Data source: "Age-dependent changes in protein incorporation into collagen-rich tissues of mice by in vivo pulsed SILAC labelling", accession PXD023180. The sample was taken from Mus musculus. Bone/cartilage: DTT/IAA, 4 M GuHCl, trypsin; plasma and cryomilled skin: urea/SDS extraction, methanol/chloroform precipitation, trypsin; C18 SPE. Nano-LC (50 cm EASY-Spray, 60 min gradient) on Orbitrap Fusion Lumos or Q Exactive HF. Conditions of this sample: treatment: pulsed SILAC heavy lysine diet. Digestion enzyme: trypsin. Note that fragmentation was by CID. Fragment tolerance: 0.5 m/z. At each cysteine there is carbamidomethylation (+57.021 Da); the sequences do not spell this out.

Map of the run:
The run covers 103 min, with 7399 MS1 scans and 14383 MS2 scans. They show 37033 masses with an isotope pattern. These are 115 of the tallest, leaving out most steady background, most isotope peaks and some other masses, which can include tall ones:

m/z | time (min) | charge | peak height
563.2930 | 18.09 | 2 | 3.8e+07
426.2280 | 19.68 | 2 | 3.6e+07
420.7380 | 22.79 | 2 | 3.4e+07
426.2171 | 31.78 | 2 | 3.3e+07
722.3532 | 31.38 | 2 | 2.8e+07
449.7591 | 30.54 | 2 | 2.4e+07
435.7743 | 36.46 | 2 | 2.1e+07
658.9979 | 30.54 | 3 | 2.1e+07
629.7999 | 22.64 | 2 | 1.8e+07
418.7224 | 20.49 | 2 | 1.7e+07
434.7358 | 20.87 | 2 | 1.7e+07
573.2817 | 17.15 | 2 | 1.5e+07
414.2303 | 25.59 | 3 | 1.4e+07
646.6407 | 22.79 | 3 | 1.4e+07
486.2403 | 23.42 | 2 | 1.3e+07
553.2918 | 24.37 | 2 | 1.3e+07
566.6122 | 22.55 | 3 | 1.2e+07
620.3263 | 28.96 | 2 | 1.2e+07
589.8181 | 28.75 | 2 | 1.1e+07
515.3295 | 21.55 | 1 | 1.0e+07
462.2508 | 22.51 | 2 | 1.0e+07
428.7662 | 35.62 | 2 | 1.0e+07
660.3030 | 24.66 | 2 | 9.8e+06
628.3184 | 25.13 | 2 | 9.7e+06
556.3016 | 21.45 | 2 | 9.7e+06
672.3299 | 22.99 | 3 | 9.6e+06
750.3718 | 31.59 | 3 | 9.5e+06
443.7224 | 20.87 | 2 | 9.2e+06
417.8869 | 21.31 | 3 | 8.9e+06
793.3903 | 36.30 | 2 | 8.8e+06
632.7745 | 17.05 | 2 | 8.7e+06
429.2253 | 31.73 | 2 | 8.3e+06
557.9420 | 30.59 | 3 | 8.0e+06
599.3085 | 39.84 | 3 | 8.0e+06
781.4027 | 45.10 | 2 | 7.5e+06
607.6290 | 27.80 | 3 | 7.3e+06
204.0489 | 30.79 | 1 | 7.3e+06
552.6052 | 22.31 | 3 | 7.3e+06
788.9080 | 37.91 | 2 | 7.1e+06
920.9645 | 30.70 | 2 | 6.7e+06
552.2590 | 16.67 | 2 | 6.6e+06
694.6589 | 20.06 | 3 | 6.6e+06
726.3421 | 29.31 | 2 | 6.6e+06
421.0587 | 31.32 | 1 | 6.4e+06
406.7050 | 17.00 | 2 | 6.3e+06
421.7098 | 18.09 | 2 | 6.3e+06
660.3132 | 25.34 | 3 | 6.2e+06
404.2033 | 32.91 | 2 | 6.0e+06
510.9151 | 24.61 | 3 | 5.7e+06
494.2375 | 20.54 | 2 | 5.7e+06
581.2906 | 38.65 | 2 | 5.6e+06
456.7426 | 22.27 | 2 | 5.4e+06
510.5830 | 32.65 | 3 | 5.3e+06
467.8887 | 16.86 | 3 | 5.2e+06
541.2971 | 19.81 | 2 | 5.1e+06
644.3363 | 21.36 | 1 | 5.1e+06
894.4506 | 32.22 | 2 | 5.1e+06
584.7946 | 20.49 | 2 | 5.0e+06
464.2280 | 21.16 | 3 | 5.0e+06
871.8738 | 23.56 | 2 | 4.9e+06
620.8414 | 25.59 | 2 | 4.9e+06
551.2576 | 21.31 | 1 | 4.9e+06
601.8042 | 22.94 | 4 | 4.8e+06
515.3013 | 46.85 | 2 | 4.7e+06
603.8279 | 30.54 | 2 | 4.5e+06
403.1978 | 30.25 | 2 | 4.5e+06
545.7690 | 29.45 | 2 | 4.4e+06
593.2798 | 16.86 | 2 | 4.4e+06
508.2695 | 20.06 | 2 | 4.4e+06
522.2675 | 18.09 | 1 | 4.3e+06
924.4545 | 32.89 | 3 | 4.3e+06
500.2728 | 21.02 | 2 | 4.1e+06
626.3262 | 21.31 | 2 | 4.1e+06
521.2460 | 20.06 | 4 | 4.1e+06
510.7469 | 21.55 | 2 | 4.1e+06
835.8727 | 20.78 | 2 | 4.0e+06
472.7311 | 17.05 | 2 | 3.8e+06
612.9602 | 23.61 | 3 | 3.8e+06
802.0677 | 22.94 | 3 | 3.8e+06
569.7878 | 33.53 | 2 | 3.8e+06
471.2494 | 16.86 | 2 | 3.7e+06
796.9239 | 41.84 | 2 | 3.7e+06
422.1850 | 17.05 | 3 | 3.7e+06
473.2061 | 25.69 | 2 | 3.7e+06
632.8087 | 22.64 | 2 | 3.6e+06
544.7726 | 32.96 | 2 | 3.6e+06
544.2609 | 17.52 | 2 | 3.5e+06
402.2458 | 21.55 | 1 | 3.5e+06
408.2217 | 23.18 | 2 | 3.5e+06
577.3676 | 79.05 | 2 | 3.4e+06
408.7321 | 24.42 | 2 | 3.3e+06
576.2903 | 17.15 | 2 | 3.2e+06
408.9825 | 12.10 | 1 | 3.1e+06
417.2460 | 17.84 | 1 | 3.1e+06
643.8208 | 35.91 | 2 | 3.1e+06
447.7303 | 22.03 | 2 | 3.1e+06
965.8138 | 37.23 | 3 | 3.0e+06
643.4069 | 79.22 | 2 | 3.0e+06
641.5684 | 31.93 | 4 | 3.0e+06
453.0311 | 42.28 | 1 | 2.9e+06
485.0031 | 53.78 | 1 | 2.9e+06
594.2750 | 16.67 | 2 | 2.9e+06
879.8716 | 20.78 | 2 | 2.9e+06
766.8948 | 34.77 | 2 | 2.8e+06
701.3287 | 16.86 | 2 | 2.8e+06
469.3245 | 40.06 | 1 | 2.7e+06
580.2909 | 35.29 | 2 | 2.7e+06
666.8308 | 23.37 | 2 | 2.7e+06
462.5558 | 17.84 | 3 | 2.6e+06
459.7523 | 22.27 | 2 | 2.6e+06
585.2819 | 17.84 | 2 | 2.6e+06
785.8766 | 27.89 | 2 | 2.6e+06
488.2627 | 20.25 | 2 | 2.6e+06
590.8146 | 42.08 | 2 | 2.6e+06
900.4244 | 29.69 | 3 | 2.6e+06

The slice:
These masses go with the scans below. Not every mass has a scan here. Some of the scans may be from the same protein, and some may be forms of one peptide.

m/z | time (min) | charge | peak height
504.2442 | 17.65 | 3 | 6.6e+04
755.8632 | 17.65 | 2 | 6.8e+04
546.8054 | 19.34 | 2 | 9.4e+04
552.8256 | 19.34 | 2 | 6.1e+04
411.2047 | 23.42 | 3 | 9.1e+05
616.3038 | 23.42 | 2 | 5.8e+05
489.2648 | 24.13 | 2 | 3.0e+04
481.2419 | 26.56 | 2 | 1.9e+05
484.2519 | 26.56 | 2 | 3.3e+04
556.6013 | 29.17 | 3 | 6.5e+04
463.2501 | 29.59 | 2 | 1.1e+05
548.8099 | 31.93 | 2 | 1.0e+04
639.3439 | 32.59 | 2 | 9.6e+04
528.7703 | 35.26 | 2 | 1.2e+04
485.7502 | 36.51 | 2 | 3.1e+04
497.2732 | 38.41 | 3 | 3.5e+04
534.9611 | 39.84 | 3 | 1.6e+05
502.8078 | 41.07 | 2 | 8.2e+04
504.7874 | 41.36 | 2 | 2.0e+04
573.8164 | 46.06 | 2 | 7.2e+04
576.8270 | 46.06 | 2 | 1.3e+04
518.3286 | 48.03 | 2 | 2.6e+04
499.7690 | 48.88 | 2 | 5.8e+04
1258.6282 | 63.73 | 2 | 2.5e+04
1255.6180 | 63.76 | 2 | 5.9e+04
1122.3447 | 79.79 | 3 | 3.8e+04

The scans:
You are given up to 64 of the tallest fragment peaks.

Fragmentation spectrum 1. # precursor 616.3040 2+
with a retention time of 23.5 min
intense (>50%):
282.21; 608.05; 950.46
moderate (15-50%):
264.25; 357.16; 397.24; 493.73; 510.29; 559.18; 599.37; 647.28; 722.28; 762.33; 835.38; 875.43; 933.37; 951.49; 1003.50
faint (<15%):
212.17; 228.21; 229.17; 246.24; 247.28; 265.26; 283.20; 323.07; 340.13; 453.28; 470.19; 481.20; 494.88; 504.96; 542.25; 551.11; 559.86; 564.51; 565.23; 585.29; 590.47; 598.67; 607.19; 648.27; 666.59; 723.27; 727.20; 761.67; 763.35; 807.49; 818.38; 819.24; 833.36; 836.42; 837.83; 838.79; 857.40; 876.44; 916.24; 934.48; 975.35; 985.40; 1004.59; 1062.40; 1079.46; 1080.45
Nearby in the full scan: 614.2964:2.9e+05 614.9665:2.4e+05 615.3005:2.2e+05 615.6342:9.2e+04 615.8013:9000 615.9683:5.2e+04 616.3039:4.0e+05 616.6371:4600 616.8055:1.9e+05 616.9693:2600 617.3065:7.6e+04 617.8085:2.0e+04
Candidate sequences:
1) NNQIDHIDEK[Label:13C(6)] (near certain)
Assigned peaks: b2-NH3 (212.17), b2 (229.17), y2 (282.21), b3-NH3 (340.13), b3 (357.16), y3 (397.24), b4-NH3 (453.28), b4 (470.19), y4 (510.29), y9++ (559.18), b5 (585.29), y5 (647.28), y5 M+1 (648.27), b6 (722.28), b6 M+1 (723.27), y6 (762.33), y6 M+1 (763.35), a7 (807.49), b7-NH3 (818.38), b7 (835.38), b7 M+1 (836.42), y7-H2O (857.40), y7 (875.43), y7 M+1 (876.44), b8-NH3 (933.37), b8-NH3 M+1 (934.48), b8 (950.46), b8 M+1 (951.49), y8-H2O (985.40), y8 (1003.50), y8 M+1 (1004.59), b9-NH3 (1062.40), b9 (1079.46)

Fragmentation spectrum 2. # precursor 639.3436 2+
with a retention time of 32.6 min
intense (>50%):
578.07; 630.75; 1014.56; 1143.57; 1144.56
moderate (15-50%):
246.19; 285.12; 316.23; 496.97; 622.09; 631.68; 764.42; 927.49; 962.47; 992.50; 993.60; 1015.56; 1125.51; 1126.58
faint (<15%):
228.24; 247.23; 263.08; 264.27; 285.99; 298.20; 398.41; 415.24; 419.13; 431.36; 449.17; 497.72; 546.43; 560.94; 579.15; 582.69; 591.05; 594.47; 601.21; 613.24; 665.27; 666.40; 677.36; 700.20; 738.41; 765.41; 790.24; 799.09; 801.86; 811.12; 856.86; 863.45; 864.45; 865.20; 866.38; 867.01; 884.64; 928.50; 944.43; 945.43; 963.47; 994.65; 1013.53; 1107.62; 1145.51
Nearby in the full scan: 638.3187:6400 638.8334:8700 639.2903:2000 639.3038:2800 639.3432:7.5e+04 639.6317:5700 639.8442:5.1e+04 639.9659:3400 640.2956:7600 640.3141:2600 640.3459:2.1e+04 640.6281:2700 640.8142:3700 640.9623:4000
Candidate sequences:
1) K[Label:13C(6)]ESYSVYVYK[Label:13C(6)] (near certain)
Assigned peaks: b2-H2O (246.19), b2 (264.27), y2-H2O (298.20), y2 (316.23), y3 (415.24), b5 (601.21), p-H2O++ (630.75), y5 (677.36), y6 (764.42), y6 M+1 (765.41), b7 (863.45), b7 M+1 (864.45), y7 (927.49), y7 M+1 (928.50), b8-H2O (944.43), b8-NH3 (945.43), b8 (962.47), b8 M+1 (963.47), y8 (1014.56), y8 M+1 (1015.56), b9-H2O (1107.62), b9 (1125.51), y9-NH3 (1126.58), y9 (1143.57), y9 M+1 (1144.56)

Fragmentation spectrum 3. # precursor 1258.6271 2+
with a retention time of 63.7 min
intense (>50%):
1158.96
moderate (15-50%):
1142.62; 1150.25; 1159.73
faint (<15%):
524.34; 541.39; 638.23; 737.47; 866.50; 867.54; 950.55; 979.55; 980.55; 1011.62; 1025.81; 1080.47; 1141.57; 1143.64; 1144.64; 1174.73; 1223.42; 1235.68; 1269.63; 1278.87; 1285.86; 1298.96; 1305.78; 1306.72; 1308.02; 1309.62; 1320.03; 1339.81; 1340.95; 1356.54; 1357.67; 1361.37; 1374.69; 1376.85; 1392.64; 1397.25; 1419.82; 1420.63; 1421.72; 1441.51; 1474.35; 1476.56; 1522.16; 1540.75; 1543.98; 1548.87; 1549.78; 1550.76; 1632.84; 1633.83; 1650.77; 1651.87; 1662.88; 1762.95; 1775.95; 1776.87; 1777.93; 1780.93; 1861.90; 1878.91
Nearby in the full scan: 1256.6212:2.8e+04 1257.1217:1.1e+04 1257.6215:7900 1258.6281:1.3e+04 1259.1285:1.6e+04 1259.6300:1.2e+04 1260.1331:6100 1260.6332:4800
Candidate sequences:
1) SIPTVNENLENYYLEVNELEK[Label:13C(6)] (near certain)
Assigned peaks: y4 (524.34), y5 (638.23), y6 (737.47), y7 (866.50), y7 M+1 (867.54), b9-H2O (950.55), y8 (979.55), y8 M+1 (980.55), y9 (1142.62), y9 M+1 (1143.64), y19++ (1158.96), y10 (1305.78), y10 M+1 (1306.72), b12-NH3 (1357.67), b12 (1374.69), y11 (1419.82), y11 M+1 (1420.63), y12 (1548.87), y12 M+1 (1549.78), b14-H2O (1632.84), b14-NH3 (1633.83), b14 (1650.77), b14 M+1 (1651.87), b15-NH3 (1762.95), y14 (1775.95), y14 M+1 (1776.87), b16-NH3 (1861.90), b16 (1878.91)

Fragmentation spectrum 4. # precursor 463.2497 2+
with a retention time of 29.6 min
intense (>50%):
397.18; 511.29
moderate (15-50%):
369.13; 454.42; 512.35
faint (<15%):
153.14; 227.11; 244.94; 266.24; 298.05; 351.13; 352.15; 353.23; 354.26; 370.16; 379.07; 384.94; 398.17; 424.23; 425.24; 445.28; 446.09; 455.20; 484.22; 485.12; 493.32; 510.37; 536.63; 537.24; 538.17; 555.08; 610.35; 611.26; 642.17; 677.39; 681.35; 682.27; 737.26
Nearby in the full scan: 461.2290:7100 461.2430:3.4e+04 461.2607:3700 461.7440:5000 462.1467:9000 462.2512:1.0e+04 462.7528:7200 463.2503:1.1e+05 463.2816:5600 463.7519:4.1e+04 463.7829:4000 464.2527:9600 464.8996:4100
Candidate sequences:
1) EDAVSASLK[Label:13C(6)] (near certain)
Assigned peaks: y1 (153.14), y2 (266.24), b3-H2O (298.05), y3 (353.23), y3 M+1 (354.26), b4-H2O (397.18), b4-H2O M+1 (398.17), y4 (424.23), y4 M+1 (425.24), p-H2O++ (454.42), b5-H2O (484.22), b5-H2O M+1 (485.12), y5 (511.29), y5 M+1 (512.35), y6 (610.35), y6 M+1 (611.26), b7-H2O (642.17), y7 (681.35)

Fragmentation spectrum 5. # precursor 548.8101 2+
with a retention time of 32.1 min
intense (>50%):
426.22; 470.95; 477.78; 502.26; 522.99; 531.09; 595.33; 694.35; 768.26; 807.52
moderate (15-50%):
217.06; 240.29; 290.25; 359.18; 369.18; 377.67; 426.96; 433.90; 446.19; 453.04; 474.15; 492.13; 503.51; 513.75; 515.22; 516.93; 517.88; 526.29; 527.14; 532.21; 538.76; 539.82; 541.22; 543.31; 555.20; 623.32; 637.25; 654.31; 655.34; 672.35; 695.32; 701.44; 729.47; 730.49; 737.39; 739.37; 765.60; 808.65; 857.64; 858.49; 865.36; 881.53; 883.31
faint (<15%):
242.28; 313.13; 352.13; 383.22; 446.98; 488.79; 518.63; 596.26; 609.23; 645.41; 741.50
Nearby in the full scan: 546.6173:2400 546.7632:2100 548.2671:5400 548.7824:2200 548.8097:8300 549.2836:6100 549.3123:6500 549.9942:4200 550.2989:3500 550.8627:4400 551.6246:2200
Candidate sequences:
1) AAM[Oxidation]IVNQLSK[Label:13C(6)] (near certain)
Assigned peaks: y2 (240.29), b3 (290.25), y8++ (477.78), b5 (502.26), p-H2O++ (539.82), y5 (595.33), y5 M+1 (596.26), y6 (694.35), y6 M+1 (695.32), y7 (807.52), y7 M+1 (808.65)

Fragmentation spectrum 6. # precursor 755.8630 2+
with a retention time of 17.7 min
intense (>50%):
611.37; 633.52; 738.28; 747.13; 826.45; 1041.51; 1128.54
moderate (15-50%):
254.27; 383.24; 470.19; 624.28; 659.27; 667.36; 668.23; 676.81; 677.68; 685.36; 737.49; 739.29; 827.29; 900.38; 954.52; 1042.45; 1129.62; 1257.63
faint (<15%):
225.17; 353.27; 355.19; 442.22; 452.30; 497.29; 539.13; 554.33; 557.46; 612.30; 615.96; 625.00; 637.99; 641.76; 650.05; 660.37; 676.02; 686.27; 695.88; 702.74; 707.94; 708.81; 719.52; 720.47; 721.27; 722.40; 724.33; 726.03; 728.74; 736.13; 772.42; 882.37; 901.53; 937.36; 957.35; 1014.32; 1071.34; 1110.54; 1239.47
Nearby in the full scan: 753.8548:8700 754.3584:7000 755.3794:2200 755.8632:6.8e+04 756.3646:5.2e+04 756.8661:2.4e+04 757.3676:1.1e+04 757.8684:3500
Candidate sequences:
1) ASSHSSQSQGGGSVTK[Label:13C(6)] (near certain)
Assigned peaks: y2 (254.27), y3 (353.27), a4 (355.19), b4 (383.24), a5 (442.22), b5-H2O (452.30), b5 (470.19), y5 (497.29), y6 (554.33), b6 (557.46), y7 (611.37), y7 M+1 (612.30), y13++ (633.52), b7-H2O (667.36), b7-NH3 (668.23), y14++ (676.81), b7 (685.36), b7 M+1 (686.27), y15++ (720.47), y8-NH3 (722.40), p-H2O++ (747.13), b8 (772.42), y9 (826.45), y9 M+1 (827.29), b9-H2O (882.37), b9 (900.38), b9 M+1 (901.53), y10 (954.52), b10 (957.35), b11 (1014.32), y11 (1041.51), y11 M+1 (1042.45), b12 (1071.34), y12-H2O (1110.54), y12 (1128.54), y12 M+1 (1129.62), b14-H2O (1239.47), b14 (1257.63)

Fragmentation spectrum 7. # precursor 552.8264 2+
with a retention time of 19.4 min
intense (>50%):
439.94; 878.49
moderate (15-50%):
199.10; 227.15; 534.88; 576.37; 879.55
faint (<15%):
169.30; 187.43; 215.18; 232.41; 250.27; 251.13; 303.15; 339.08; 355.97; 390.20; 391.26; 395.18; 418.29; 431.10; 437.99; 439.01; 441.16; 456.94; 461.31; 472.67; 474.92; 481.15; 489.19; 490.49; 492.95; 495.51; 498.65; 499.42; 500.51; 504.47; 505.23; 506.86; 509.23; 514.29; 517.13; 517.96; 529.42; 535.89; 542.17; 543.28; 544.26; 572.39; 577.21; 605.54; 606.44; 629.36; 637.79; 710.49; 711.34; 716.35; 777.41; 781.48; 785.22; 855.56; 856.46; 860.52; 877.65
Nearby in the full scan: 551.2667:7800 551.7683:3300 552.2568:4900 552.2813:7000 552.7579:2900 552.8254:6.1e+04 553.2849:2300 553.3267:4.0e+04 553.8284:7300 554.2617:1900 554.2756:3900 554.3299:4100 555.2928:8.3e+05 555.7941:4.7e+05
Candidate sequences:
1) PEPAK[Label:13C(6)]SAPAPK[Label:13C(6)] (near certain)
Assigned peaks: a2 (199.10), b2 (227.15), y2 (250.27), y3-H2O (303.15), b4 (395.18), y4 (418.29), y9++ (439.94), y10-H2O++ (495.51), y10++ (504.47), b5 (529.42), y6 (576.37), y7 (710.49), y7 M+1 (711.34), y8 (781.48), b9 (855.56), b9 M+1 (856.46), y9-H2O (860.52), y9 (878.49), y9 M+1 (879.55)

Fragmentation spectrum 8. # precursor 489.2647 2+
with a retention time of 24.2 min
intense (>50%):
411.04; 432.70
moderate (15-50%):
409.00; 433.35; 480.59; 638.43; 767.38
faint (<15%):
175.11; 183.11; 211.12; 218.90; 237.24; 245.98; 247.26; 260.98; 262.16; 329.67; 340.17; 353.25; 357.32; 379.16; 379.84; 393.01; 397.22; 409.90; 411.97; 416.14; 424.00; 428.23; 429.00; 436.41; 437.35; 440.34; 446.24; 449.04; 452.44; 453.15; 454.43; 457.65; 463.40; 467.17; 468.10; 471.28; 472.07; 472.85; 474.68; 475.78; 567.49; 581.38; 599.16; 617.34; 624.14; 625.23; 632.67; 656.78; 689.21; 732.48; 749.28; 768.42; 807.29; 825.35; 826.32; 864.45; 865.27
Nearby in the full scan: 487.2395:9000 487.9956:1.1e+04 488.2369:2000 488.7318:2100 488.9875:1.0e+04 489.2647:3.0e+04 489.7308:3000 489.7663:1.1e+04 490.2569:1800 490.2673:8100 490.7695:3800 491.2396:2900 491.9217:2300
Candidate sequences:
1) LPEGTTPEK[Label:13C(6)] (near certain)
Assigned peaks: a2 (183.11), b2 (211.12), b3 (340.17), y3 or b4-H2O (379.16), b4 (397.22), y8++ (432.70), p-H2O++ (480.59), y6 (638.43), y7 (767.38), y7 M+1 (768.42), b8-H2O (807.29), b8 (825.35), b8 M+1 (826.32), y8 (864.45), y8 M+1 (865.27)

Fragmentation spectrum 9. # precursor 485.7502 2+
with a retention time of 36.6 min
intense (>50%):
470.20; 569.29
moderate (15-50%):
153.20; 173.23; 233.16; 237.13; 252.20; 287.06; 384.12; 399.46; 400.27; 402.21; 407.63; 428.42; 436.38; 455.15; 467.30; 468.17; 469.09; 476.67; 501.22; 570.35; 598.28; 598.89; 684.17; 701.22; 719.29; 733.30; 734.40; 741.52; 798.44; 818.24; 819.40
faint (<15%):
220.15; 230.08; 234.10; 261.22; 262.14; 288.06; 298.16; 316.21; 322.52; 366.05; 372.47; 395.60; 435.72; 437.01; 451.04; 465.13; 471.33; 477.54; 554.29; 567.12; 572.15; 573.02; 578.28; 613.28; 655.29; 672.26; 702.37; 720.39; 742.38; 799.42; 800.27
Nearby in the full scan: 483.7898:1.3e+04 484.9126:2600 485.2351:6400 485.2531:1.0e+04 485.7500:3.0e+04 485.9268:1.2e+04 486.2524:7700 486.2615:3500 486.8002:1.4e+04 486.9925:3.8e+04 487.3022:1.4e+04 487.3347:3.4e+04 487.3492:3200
Candidate sequences:
1) DGGGDVAFVK[Label:13C(6)] (near certain)
Assigned peaks: y1 (153.20), b2 (173.23), b3 (230.08), y2 (252.20), b4 (287.06), b5-H2O (384.12), y3 (399.46), b5 (402.21), y9++ (428.42), y4 (470.20), y4 M+1 (471.33), p-H2O++ (476.67), b6 (501.22), b7-H2O (554.29), y5 (569.29), y5 M+1 (570.35), b7 (572.15), y6 (684.17), b8-H2O (701.22), b8-H2O M+1 (702.37), b8 (719.29), y7 (741.52), y7 M+1 (742.38), y8 (798.44), y8 M+1 (799.42), b9-H2O (800.27), b9 (818.24), b9 M+1 (819.40)

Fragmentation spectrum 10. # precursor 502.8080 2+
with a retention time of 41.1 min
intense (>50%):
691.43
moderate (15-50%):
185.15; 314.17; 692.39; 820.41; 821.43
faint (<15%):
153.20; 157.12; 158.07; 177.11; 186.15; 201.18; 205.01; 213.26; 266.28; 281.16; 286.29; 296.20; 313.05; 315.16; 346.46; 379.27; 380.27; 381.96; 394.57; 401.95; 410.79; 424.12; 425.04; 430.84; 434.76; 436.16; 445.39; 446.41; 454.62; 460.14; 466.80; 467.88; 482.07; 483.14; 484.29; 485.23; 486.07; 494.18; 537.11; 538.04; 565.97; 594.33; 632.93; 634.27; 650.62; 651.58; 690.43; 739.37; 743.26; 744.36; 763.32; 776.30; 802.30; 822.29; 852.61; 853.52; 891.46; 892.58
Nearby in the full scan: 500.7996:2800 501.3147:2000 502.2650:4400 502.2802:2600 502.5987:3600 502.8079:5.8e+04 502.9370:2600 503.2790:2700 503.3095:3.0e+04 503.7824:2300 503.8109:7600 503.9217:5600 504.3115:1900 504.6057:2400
Candidate sequences:
1) LAEPSQLLK[Label:13C(6)] (near certain)
Assigned peaks: y1 (153.20), a2 (157.12), b2 (185.15), y2 (266.28), a3 (286.29), b3 (314.17), y6++ (346.46), y3 (379.27), y3 M+1 (380.27), y7-H2O++ (401.95), y7++ (410.79), y5 (594.33), y6 (691.43), y6 M+1 (692.39), y7 (820.41), y7 M+1 (821.43), b8 (852.61), b8 M+1 (853.52), y8 (891.46), y8 M+1 (892.58)

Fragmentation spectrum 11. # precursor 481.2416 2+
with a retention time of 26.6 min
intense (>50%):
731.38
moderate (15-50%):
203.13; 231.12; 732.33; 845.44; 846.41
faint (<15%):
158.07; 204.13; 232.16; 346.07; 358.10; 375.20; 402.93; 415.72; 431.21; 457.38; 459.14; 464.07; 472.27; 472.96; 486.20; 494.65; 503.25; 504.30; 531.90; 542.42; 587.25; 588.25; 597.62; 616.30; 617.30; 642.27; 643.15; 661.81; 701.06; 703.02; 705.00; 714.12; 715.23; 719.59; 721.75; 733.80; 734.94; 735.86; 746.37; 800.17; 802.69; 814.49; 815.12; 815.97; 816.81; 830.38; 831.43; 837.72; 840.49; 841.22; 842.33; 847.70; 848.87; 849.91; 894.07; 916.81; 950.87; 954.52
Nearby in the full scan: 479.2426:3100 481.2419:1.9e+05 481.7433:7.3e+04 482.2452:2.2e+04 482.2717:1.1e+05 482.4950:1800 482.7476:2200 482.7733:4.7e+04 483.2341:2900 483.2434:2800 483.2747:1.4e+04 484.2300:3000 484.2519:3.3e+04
Candidate sequences:
1) MVDLQNNK (near certain)
Assigned peaks: a2 (203.13), b2 (231.12), b3 (346.07), y3 (375.20), y7++ (415.72), a4 (431.21), b4 (459.14), p-H2O++ (472.27), y4-NH3 (486.20), y4 (503.25), y4 M+1 (504.30), b5 (587.25), b5 M+1 (588.25), y5 (616.30), y5 M+1 (617.30), y6 (731.38), y6 M+1 (732.33), y7 (830.38), y7 M+1 (831.43)

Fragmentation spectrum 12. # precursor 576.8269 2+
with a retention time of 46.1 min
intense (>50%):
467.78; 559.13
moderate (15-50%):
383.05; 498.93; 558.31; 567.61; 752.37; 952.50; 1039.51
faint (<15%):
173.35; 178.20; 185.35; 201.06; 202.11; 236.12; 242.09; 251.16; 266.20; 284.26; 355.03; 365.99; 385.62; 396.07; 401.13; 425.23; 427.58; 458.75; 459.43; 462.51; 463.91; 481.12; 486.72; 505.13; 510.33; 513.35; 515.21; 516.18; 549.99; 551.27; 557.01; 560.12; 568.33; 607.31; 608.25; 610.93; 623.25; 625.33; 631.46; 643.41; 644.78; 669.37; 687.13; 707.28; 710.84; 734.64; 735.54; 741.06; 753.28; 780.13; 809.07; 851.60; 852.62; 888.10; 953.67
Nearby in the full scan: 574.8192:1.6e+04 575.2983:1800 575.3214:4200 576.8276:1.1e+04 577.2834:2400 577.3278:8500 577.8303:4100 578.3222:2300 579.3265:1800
Candidate sequences:
1) ISTVELEDLK[Label:13C(6)] (near certain)
Assigned peaks: b2 (201.06), y2 (266.20), b3-H2O (284.26), b4-H2O (383.05), b4 (401.13), y8-H2O++ (467.78), y4 (510.33), p-H2O++ (567.61), y5 (623.25), b6-H2O (625.33), b6 (643.41), y6 (752.37), y6 M+1 (753.28), y7 (851.60), y7 M+1 (852.62), y8 (952.50), y8 M+1 (953.67), y9 (1039.51)

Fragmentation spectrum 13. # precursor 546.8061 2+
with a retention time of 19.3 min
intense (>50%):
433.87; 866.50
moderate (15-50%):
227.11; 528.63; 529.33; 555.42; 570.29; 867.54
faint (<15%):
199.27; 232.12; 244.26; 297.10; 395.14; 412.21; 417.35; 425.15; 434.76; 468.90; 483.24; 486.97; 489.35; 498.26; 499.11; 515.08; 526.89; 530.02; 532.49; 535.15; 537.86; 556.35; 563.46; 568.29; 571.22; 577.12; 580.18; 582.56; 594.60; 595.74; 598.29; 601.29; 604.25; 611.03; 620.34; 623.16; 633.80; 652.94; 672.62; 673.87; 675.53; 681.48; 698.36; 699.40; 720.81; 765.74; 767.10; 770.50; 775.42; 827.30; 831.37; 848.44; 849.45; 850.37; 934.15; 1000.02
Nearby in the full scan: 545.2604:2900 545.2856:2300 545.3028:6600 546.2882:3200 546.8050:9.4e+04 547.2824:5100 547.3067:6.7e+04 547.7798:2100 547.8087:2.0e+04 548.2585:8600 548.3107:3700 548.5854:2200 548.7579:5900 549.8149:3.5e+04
Relative to scan 7, this peptide measures about 12.04 Da lighter. The peaks in common include that scan's b2 and b4. Shifted by that mass, divided by the ion's charge: that scan's y7 to 698.36, y9 to 866.50, y9++ to 433.87, y10++ to 498.26.
Candidate sequences:
1) PEPAKSAPAPK (near certain)
Assigned peaks: a2 (199.27), b2 (227.11), y2 (244.26), b4 (395.14), y4 (412.21), y9++ (433.87), y5 (483.24), y10++ (498.26), p-H2O++ (537.86), y6 (570.29), y6 M+1 (571.22), y7 (698.36), y7 M+1 (699.40), b9-H2O (831.37), y9-H2O (848.44), b9 (849.45), b9 M+1 (850.37), y9 (866.50), y9 M+1 (867.54)

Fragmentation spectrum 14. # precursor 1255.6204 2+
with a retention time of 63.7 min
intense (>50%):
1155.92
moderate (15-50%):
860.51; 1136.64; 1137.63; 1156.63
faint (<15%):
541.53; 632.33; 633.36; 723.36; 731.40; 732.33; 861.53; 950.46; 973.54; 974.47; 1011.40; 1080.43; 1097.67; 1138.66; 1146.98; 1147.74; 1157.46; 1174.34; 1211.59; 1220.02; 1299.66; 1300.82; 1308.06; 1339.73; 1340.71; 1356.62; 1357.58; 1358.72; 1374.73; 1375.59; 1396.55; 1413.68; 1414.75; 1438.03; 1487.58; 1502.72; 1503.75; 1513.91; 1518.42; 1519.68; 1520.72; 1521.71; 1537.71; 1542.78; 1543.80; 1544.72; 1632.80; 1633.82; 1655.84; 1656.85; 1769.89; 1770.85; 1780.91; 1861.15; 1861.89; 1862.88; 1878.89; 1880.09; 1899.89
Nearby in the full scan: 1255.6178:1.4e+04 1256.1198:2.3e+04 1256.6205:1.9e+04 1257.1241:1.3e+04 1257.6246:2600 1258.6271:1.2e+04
Against scan 3, this peptide measures about 6.01 Da lighter. Shared peaks include that scan's b12 and b16. Moved by the same mass: that scan's y5 to 632.33, y6 to 731.40, y7 to 860.51, y8 to 973.54, y9 to 1136.64.
Candidate sequences:
1) SIPTVNENLENYYLEVNELEK (near certain)
Assigned peaks: y5 (632.33), y5 M+1 (633.36), b7-H2O (723.36), y6 (731.40), y6 M+1 (732.33), y7 (860.51), y7 M+1 (861.53), b9-H2O (950.46), y8 (973.54), y8 M+1 (974.47), b10 (1097.67), y9 (1136.64), y9 M+1 (1137.63), y19++ (1155.92), b11 (1211.59), y10 (1299.66), y10 M+1 (1300.82), b12-H2O (1356.62), b12-NH3 (1357.58), b12-NH3 M+1 (1358.72), b12 (1374.73), b12 M+1 (1375.59), y11 (1413.68), y11 M+1 (1414.75), b13-H2O (1519.68), b13-NH3 (1520.72), b13-NH3 M+1 (1521.71), b13 (1537.71), y12 (1542.78), y12 M+1 (1543.80), b14-H2O (1632.80), b14-NH3 (1633.82), y13 (1655.84), y13 M+1 (1656.85), y14 (1769.89), y14 M+1 (1770.85), b16-NH3 (1861.89), b16-NH3 M+1 (1862.88), b16 (1878.89), b16 M+1 (1880.09)

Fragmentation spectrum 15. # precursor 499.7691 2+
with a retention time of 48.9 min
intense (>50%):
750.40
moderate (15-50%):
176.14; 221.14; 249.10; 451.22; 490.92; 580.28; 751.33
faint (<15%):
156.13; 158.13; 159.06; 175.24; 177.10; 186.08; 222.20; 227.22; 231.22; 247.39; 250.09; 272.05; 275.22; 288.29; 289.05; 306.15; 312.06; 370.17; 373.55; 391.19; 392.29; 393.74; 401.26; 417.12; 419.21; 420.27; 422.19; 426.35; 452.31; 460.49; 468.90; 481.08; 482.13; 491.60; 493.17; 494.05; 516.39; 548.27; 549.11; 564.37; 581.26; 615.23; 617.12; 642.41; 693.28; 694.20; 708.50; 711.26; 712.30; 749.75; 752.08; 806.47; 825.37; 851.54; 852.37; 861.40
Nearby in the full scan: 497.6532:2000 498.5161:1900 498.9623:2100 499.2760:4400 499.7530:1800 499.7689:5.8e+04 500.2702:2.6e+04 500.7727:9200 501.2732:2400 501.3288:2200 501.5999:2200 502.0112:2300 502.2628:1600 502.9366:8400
Candidate sequences:
1) FTGLQ[Deamidated]YLR (near certain)
Assigned peaks: y1-NH3 (158.13), y1 (175.24), a2 (221.14), b2-H2O (231.22), b2 (249.10), y2 (288.29), b3 (306.15), a4 (391.19), b4 (419.21), b4 M+1 (420.27), y7++ (426.35), y3 (451.22), y3 M+1 (452.31), p-H2O++ (490.92), b5 (548.27), b5 M+1 (549.11), y4 (580.28), y4 M+1 (581.26), y5 or b6-H2O (693.28), y6 (750.40), y6 M+1 (751.33), b7-H2O (806.47), y7 (851.54), y7 M+1 (852.37)

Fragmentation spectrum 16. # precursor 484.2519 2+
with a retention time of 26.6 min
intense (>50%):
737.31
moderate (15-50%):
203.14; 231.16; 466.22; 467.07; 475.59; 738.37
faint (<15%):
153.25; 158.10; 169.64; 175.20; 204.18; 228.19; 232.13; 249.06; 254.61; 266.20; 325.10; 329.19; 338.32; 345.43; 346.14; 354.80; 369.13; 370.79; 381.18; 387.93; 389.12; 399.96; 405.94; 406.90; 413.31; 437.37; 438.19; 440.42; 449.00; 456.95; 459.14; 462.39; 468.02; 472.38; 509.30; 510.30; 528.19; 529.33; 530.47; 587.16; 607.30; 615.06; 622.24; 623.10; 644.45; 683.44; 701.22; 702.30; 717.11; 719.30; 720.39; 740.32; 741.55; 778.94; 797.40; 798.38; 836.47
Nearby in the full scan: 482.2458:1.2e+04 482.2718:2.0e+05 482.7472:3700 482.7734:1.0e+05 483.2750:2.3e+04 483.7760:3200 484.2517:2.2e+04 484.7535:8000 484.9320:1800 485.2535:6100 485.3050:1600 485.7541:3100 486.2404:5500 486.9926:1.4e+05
Relative to scan 11, this peptide measures about 6.02 Da heavier. The peaks in common include that scan's b2, b3 and b4. Shifted by that mass: scan 11's y3 to 381.18, y4 to 509.30, y5 to 622.24, y6 to 737.31, y7 to 836.47.
Candidate sequences:
1) MVDLQNNK[Label:13C(6)] (near certain)
Assigned peaks: y1 (153.25), a2 (203.14), b2 (231.16), b3 (346.14), y3 (381.18), b4 (459.14), p-H2O++ (475.59), y4 (509.30), y5 (622.24), y5 M+1 (623.10), y6 (737.31), y6 M+1 (738.37), b7-H2O (797.40), b7-NH3 (798.38), y7 (836.47)

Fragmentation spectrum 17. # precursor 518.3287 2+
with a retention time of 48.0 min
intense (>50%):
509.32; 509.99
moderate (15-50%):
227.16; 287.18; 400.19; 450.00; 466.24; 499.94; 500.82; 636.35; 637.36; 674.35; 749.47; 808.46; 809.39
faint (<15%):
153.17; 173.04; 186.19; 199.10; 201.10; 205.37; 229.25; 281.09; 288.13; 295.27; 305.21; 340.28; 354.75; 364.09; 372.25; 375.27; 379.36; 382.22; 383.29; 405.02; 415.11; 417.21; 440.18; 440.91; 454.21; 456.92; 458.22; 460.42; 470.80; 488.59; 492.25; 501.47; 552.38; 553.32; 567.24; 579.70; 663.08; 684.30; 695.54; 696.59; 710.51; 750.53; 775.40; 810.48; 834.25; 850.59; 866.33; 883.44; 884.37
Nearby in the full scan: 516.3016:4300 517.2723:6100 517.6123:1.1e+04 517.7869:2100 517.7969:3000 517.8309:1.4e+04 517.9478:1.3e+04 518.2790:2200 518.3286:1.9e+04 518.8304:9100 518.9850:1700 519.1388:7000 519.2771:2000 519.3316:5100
Candidate sequences:
1) ANTIGISLIK[Label:13C(6)] (near certain)
Assigned peaks: y1 (153.17), b3 (287.18), a4 (372.25), y7++ (375.27), y3 (379.36), b4-H2O (382.22), b4 (400.19), b5-NH3 (440.18), y4 (466.24), p-H2O++ (509.32), b6-H2O (552.38), b6-NH3 (553.32), y6 (636.35), y6 M+1 (637.36), y7 (749.47), y7 M+1 (750.53), y8 (850.59), b9 (883.44), b9 M+1 (884.37)

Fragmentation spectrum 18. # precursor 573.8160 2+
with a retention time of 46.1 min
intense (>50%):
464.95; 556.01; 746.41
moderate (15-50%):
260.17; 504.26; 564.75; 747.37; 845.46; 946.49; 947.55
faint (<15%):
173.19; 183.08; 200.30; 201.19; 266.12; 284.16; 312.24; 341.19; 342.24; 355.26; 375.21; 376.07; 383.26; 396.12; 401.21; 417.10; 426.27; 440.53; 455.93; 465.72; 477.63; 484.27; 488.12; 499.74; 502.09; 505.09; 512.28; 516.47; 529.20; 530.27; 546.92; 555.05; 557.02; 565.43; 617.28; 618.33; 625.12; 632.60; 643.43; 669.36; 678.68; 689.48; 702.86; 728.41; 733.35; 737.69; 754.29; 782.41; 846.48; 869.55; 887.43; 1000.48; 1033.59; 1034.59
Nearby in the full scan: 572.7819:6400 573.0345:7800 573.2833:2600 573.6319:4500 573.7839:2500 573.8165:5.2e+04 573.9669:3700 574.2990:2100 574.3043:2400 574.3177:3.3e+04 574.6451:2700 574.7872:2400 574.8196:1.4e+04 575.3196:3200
Against scan 12, the neutral mass is about 6.02 Da lighter. The peaks in common include scan 12's b2, b4 and b6. Moved by the same mass: that scan's y2 to 260.17, y4 to 504.26, y5 to 617.28, y6 to 746.41, y7 to 845.46.
Candidate sequences:
1) ISTVELEDLK (near certain)
Assigned peaks: a2 (173.19), b2-H2O (183.08), b2 (201.19), y2 (260.17), b3-H2O (284.16), y3 (375.21), y3 M+1 (376.07), b4-H2O (383.26), b4 (401.21), y8-H2O++ (464.95), y4 (504.26), y4 M+1 (505.09), b5-H2O (512.28), b5 (530.27), p-H2O++ (564.75), y5 (617.28), b6 (643.43), y6-H2O (728.41), y6 (746.41), y6 M+1 (747.37), b7-H2O (754.29), y7 (845.46), y7 M+1 (846.48), b8 (887.43), y8 (946.49), y8 M+1 (947.55), b9 (1000.48), y9 (1033.59), y9 M+1 (1034.59)

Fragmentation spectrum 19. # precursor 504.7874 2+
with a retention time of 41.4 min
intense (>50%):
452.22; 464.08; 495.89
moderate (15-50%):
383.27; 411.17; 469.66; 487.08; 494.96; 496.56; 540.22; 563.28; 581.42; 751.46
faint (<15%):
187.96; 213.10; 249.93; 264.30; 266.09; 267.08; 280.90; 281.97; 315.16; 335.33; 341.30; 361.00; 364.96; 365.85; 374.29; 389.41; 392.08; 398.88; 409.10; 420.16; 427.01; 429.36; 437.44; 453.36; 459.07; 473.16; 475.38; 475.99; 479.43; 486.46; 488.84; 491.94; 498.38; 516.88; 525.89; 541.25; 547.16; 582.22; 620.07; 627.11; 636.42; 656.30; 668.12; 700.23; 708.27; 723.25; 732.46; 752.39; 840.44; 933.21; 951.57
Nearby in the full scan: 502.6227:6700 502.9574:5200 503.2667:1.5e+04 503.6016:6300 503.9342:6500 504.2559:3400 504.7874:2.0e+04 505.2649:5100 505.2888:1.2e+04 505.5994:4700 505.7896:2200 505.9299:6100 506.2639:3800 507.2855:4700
Candidate sequences:
1) QEGLESVLK[Label:13C(6)] (near certain)
Assigned peaks: y2 (266.09), b3 (315.16), b4-NH3 (411.17), y4 (452.22), y4 M+1 (453.36), p-H2O++ (495.89), b5-NH3 (540.22), b5-NH3 M+1 (541.25), y5-H2O (563.28), y5 (581.42), y7 (751.46), y7 M+1 (752.39)

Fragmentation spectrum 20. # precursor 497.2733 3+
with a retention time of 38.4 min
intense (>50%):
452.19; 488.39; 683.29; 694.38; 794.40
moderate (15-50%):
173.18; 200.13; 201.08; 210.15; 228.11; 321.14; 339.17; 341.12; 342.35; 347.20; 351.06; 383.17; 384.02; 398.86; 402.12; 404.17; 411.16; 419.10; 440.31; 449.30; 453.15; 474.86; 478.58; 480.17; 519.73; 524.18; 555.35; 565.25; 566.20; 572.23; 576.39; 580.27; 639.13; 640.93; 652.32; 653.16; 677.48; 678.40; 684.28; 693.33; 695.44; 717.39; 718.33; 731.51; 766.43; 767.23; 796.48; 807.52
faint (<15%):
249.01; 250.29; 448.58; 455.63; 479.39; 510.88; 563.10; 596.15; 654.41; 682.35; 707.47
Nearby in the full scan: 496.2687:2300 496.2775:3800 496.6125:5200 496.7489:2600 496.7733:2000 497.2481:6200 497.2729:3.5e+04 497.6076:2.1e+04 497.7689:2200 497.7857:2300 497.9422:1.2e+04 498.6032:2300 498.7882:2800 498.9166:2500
Candidate sequences:
1) K[Label:13C(6)]GTDFQLNQLEGK[Label:13C(6)] (near certain)
Assigned peaks: y2 (210.15), y3-H2O (321.14), y3 (339.17), b6++ (342.35), b7++ (398.86), y7++ (404.17), y4 (452.19), y4 M+1 (453.15), b9++ (519.73), b5 (555.35), b10++ (576.39), y5 (580.27), b11++ (640.93), y12++ (678.40), b6 (683.29), b6 M+1 (684.28), y6 (694.38), y6 M+1 (695.44), b7 (796.48), y7 (807.52)

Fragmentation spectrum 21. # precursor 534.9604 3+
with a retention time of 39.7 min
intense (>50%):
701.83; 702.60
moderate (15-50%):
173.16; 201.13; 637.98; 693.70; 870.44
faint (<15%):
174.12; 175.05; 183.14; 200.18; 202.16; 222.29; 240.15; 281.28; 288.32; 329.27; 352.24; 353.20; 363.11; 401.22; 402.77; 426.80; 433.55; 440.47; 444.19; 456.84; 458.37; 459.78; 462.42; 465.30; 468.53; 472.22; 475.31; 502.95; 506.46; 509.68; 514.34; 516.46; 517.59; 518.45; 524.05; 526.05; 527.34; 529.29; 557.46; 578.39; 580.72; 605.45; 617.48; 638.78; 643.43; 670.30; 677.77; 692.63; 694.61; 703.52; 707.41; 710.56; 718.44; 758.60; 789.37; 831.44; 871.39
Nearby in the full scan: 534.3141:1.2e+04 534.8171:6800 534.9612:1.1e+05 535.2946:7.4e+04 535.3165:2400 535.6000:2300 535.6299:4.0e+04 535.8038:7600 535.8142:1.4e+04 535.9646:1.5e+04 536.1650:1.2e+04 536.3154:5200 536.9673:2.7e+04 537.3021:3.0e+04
Candidate sequences:
1) SLQDLQ[Deamidated]LTNNKISK (likely)
2) SLQDLQLTNN[Deamidated]KISK (long shot)
Localization is not certain.
Assigned peaks for the leading candidate: a2 (173.16), b2-H2O (183.14), b2 (201.13), y7++ (402.77), b5 (557.46), y11++ (637.98), y12-NH3++ (693.70), y12++ (701.83)

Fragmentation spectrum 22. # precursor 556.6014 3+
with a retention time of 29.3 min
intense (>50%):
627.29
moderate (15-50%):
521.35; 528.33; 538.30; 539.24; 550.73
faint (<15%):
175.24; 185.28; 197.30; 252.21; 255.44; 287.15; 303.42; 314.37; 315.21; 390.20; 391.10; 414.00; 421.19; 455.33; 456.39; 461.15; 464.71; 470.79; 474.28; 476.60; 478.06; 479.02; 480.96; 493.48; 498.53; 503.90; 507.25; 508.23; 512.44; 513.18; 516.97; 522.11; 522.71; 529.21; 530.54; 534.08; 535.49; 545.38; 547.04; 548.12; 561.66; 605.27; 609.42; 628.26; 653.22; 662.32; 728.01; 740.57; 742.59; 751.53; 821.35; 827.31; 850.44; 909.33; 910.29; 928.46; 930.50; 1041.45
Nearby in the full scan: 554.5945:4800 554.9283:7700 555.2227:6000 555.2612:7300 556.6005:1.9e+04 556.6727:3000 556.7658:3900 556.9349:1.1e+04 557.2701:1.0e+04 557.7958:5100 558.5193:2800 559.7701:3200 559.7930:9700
Candidate sequences:
1) FNAHGDANTIVCNTK[Label:13C(6)] (very likely)
Assigned peaks: b9++ (464.71), b10-H2O++ (512.44), b10++ (521.35), y4 (528.33), y4 M+1 (529.21), p-H2O+++ (550.73), y5-H2O (609.42), y5 (627.29), y5 M+1 (628.26), y6 (740.57), b8 (827.31), b9 (928.46), b10 (1041.45)

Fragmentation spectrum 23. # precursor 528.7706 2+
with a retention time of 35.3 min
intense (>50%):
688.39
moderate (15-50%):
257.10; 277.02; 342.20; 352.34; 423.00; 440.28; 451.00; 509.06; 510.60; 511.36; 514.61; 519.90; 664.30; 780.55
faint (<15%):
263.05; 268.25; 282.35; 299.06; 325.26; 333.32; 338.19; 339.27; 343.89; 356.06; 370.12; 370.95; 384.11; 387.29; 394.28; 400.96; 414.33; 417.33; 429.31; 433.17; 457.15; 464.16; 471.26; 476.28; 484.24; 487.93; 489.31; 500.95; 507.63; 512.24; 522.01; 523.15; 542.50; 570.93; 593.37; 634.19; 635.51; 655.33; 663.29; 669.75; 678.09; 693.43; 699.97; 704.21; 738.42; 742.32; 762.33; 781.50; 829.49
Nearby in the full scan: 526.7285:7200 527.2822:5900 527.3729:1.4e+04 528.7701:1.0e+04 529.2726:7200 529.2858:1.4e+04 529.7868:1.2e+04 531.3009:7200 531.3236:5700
Candidate sequences:
1) M[Oxidation]ESALDQLK[Label:13C(6)] (long shot)
Assigned peaks: b2 (277.02), y3 (394.28), y4 (509.06), p-H2O++ (519.90), b6 (663.29), y6 (693.43), y7-H2O (762.33), y7 (780.55), y7 M+1 (781.50)

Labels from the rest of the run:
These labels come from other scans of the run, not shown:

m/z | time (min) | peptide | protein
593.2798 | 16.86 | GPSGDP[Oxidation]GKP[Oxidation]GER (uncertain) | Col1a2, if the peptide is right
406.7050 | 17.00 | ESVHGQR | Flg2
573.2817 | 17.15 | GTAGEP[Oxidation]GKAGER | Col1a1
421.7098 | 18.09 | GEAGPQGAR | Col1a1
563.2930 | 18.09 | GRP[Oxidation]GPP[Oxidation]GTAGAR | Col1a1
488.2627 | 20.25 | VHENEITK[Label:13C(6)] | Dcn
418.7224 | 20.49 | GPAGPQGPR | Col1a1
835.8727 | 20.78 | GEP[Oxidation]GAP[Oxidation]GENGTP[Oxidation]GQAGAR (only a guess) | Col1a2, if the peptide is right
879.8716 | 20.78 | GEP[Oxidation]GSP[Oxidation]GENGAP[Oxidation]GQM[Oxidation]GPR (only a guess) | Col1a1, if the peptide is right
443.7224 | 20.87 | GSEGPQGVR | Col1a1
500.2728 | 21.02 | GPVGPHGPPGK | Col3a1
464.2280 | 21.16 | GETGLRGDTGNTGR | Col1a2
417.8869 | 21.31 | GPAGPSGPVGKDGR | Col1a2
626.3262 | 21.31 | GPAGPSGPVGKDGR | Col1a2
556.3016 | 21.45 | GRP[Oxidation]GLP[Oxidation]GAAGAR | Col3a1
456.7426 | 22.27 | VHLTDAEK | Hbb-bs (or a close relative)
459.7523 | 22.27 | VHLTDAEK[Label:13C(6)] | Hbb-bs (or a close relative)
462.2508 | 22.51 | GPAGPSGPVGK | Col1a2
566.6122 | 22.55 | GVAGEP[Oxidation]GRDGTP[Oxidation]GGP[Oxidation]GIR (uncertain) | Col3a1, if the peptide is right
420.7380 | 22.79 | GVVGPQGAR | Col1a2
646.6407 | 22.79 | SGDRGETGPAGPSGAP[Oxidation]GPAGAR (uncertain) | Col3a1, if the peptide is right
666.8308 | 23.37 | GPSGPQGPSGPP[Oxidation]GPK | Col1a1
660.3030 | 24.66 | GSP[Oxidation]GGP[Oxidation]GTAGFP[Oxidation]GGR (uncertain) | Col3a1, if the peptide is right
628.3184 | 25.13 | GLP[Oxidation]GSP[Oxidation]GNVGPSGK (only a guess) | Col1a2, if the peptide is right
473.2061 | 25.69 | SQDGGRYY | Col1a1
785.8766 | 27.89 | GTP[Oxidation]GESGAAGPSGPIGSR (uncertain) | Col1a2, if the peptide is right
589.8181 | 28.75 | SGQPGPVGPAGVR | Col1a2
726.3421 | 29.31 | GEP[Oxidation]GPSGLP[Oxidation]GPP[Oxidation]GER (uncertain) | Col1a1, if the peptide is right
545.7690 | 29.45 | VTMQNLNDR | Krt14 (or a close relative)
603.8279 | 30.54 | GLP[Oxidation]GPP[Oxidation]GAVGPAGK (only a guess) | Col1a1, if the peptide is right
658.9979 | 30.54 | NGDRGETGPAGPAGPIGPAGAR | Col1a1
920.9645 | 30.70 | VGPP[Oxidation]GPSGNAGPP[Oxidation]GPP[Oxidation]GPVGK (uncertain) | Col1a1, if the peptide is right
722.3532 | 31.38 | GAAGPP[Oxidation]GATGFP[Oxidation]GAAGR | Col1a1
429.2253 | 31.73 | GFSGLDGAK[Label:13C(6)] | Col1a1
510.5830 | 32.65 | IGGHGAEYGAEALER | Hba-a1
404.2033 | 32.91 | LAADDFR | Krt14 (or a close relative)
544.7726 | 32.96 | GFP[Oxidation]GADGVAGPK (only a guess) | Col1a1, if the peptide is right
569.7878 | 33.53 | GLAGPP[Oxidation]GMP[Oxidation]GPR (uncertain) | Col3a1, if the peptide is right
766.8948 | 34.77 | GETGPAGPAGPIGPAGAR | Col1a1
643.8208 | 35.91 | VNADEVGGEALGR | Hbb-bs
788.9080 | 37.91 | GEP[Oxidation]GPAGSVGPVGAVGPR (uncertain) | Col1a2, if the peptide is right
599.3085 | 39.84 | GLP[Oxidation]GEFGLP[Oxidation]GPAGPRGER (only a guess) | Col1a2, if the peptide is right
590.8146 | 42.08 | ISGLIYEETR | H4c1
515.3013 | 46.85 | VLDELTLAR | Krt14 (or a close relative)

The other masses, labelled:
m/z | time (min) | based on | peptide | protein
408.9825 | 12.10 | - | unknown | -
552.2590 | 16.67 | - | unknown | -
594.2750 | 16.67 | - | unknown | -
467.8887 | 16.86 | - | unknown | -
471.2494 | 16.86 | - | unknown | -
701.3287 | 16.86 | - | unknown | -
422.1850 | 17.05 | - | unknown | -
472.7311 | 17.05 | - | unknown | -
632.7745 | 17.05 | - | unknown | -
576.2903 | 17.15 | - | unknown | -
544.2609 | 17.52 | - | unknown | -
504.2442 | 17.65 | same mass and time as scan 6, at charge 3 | ASSHSSQSQGGGSVTK[Label:13C(6)] | Lmna
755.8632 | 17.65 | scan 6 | ASSHSSQSQGGGSVTK[Label:13C(6)] | Lmna
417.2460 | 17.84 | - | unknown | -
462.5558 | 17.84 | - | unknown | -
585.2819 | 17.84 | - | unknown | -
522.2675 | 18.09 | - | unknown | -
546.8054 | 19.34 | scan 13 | PEPAKSAPAPK | H2bc4 (or a close relative)
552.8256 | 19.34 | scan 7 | PEPAK[Label:13C(6)]SAPAPK[Label:13C(6)] | H2bc4 (or a close relative)
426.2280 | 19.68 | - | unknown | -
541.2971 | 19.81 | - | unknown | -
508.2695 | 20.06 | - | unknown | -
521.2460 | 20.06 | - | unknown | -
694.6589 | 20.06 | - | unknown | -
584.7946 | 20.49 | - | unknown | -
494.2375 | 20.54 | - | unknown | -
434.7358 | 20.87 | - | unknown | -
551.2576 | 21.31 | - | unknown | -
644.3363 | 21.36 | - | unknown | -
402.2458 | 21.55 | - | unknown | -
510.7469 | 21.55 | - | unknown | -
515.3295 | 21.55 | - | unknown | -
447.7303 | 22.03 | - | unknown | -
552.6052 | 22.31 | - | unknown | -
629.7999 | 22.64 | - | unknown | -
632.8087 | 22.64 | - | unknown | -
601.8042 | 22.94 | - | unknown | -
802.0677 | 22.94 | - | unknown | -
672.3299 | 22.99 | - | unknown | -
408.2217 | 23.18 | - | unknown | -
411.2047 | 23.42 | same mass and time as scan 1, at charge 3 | NNQIDHIDEK[Label:13C(6)] | Lum
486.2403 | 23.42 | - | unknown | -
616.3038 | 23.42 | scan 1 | NNQIDHIDEK[Label:13C(6)] | Lum
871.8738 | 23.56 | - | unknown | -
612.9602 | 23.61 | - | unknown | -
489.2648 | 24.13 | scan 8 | LPEGTTPEK[Label:13C(6)] | Tf
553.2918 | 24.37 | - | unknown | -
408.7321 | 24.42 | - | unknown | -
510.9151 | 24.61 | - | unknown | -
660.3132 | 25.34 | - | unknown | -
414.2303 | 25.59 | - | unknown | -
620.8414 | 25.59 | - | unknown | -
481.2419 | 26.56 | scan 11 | MVDLQNNK | Aspn
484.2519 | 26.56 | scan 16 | MVDLQNNK[Label:13C(6)] | Aspn
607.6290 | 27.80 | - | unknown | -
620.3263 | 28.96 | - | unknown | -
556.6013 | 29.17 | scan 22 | FNAHGDANTIVCNTK[Label:13C(6)] | Lgals1
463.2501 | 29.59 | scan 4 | EDAVSASLK[Label:13C(6)] | Lum
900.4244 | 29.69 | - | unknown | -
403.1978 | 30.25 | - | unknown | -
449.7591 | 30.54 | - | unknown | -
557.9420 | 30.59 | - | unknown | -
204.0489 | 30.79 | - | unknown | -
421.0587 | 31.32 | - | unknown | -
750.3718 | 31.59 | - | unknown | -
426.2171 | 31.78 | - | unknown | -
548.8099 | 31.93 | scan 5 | AAM[Oxidation]IVNQLSK[Label:13C(6)] | Jup
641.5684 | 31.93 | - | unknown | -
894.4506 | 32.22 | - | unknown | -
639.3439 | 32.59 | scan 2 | K[Label:13C(6)]ESYSVYVYK[Label:13C(6)] | H2bc4 (or a close relative)
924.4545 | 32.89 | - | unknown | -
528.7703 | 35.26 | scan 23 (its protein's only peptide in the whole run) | M[Oxidation]ESALDQLK[Label:13C(6)] (only a guess) | Taldo1, if the peptide is right (rests on one peptide)
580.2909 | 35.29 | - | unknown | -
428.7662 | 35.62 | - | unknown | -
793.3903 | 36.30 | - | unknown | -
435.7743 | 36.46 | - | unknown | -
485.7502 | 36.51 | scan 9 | DGGGDVAFVK[Label:13C(6)] | Tf
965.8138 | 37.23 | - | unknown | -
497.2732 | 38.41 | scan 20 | K[Label:13C(6)]GTDFQLNQLEGK[Label:13C(6)] | Tf
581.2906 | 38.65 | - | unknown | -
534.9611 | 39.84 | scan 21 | SLQDLQ[Deamidated]LTNNKISK (uncertain) | Lum, if the peptide is right
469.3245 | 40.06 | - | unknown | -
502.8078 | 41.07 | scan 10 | LAEPSQLLK[Label:13C(6)] | Jup
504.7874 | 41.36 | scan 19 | QEGLESVLK[Label:13C(6)] | Jup
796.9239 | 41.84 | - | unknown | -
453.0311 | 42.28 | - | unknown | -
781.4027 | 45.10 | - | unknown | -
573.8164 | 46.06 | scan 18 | ISTVELEDLK | Aspn
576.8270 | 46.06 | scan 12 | ISTVELEDLK[Label:13C(6)] | Aspn
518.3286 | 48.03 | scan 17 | ANTIGISLIK[Label:13C(6)] | Gpd1
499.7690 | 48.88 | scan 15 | FTGLQ[Deamidated]YLR | Lum
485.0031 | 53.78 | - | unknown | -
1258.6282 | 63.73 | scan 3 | SIPTVNENLENYYLEVNELEK[Label:13C(6)] | Lum
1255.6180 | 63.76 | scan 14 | SIPTVNENLENYYLEVNELEK | Lum
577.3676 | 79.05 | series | likely a PEG-type polymer or detergent, in a series 44.026 Da apart in neutral mass | -
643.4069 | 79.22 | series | likely a PEG-type polymer or detergent, in a series 44.026 Da apart in neutral mass | -
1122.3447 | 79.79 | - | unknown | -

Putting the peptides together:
- Scans 1, 3, 4, 14 and 15: 4 peptides of Lumican (Lum, P51885). These scans cover residues 75-84, 173-181, 228-235 and 268-288 of its 338 residues. Scan 21 may belong here too.
- Scans 2, 7 and 13: 2 peptides of Histone H2B type 1-C/E/G (H2bc4, Q6ZWY9). These scans cover residues 2-12 and 35-44 of its 126 residues. Each could also come from a close relative.
- Scans 5, 10 and 19: 3 peptides of Junction plakoglobin (Jup, Q02257). These scans cover residues 116-124, 162-171 and 386-394 of its 745 residues.
- Scans 8, 9 and 20: 3 peptides of Serotransferrin (Tf, Q921I1). These scans cover residues 122-134, 216-225 and 659-667 of its 697 residues.
- Scans 11, 12, 16 and 18: 2 peptides of Asporin (Aspn, Q99MQ4). These scans cover residues 99-106 and 246-255 of its 373 residues.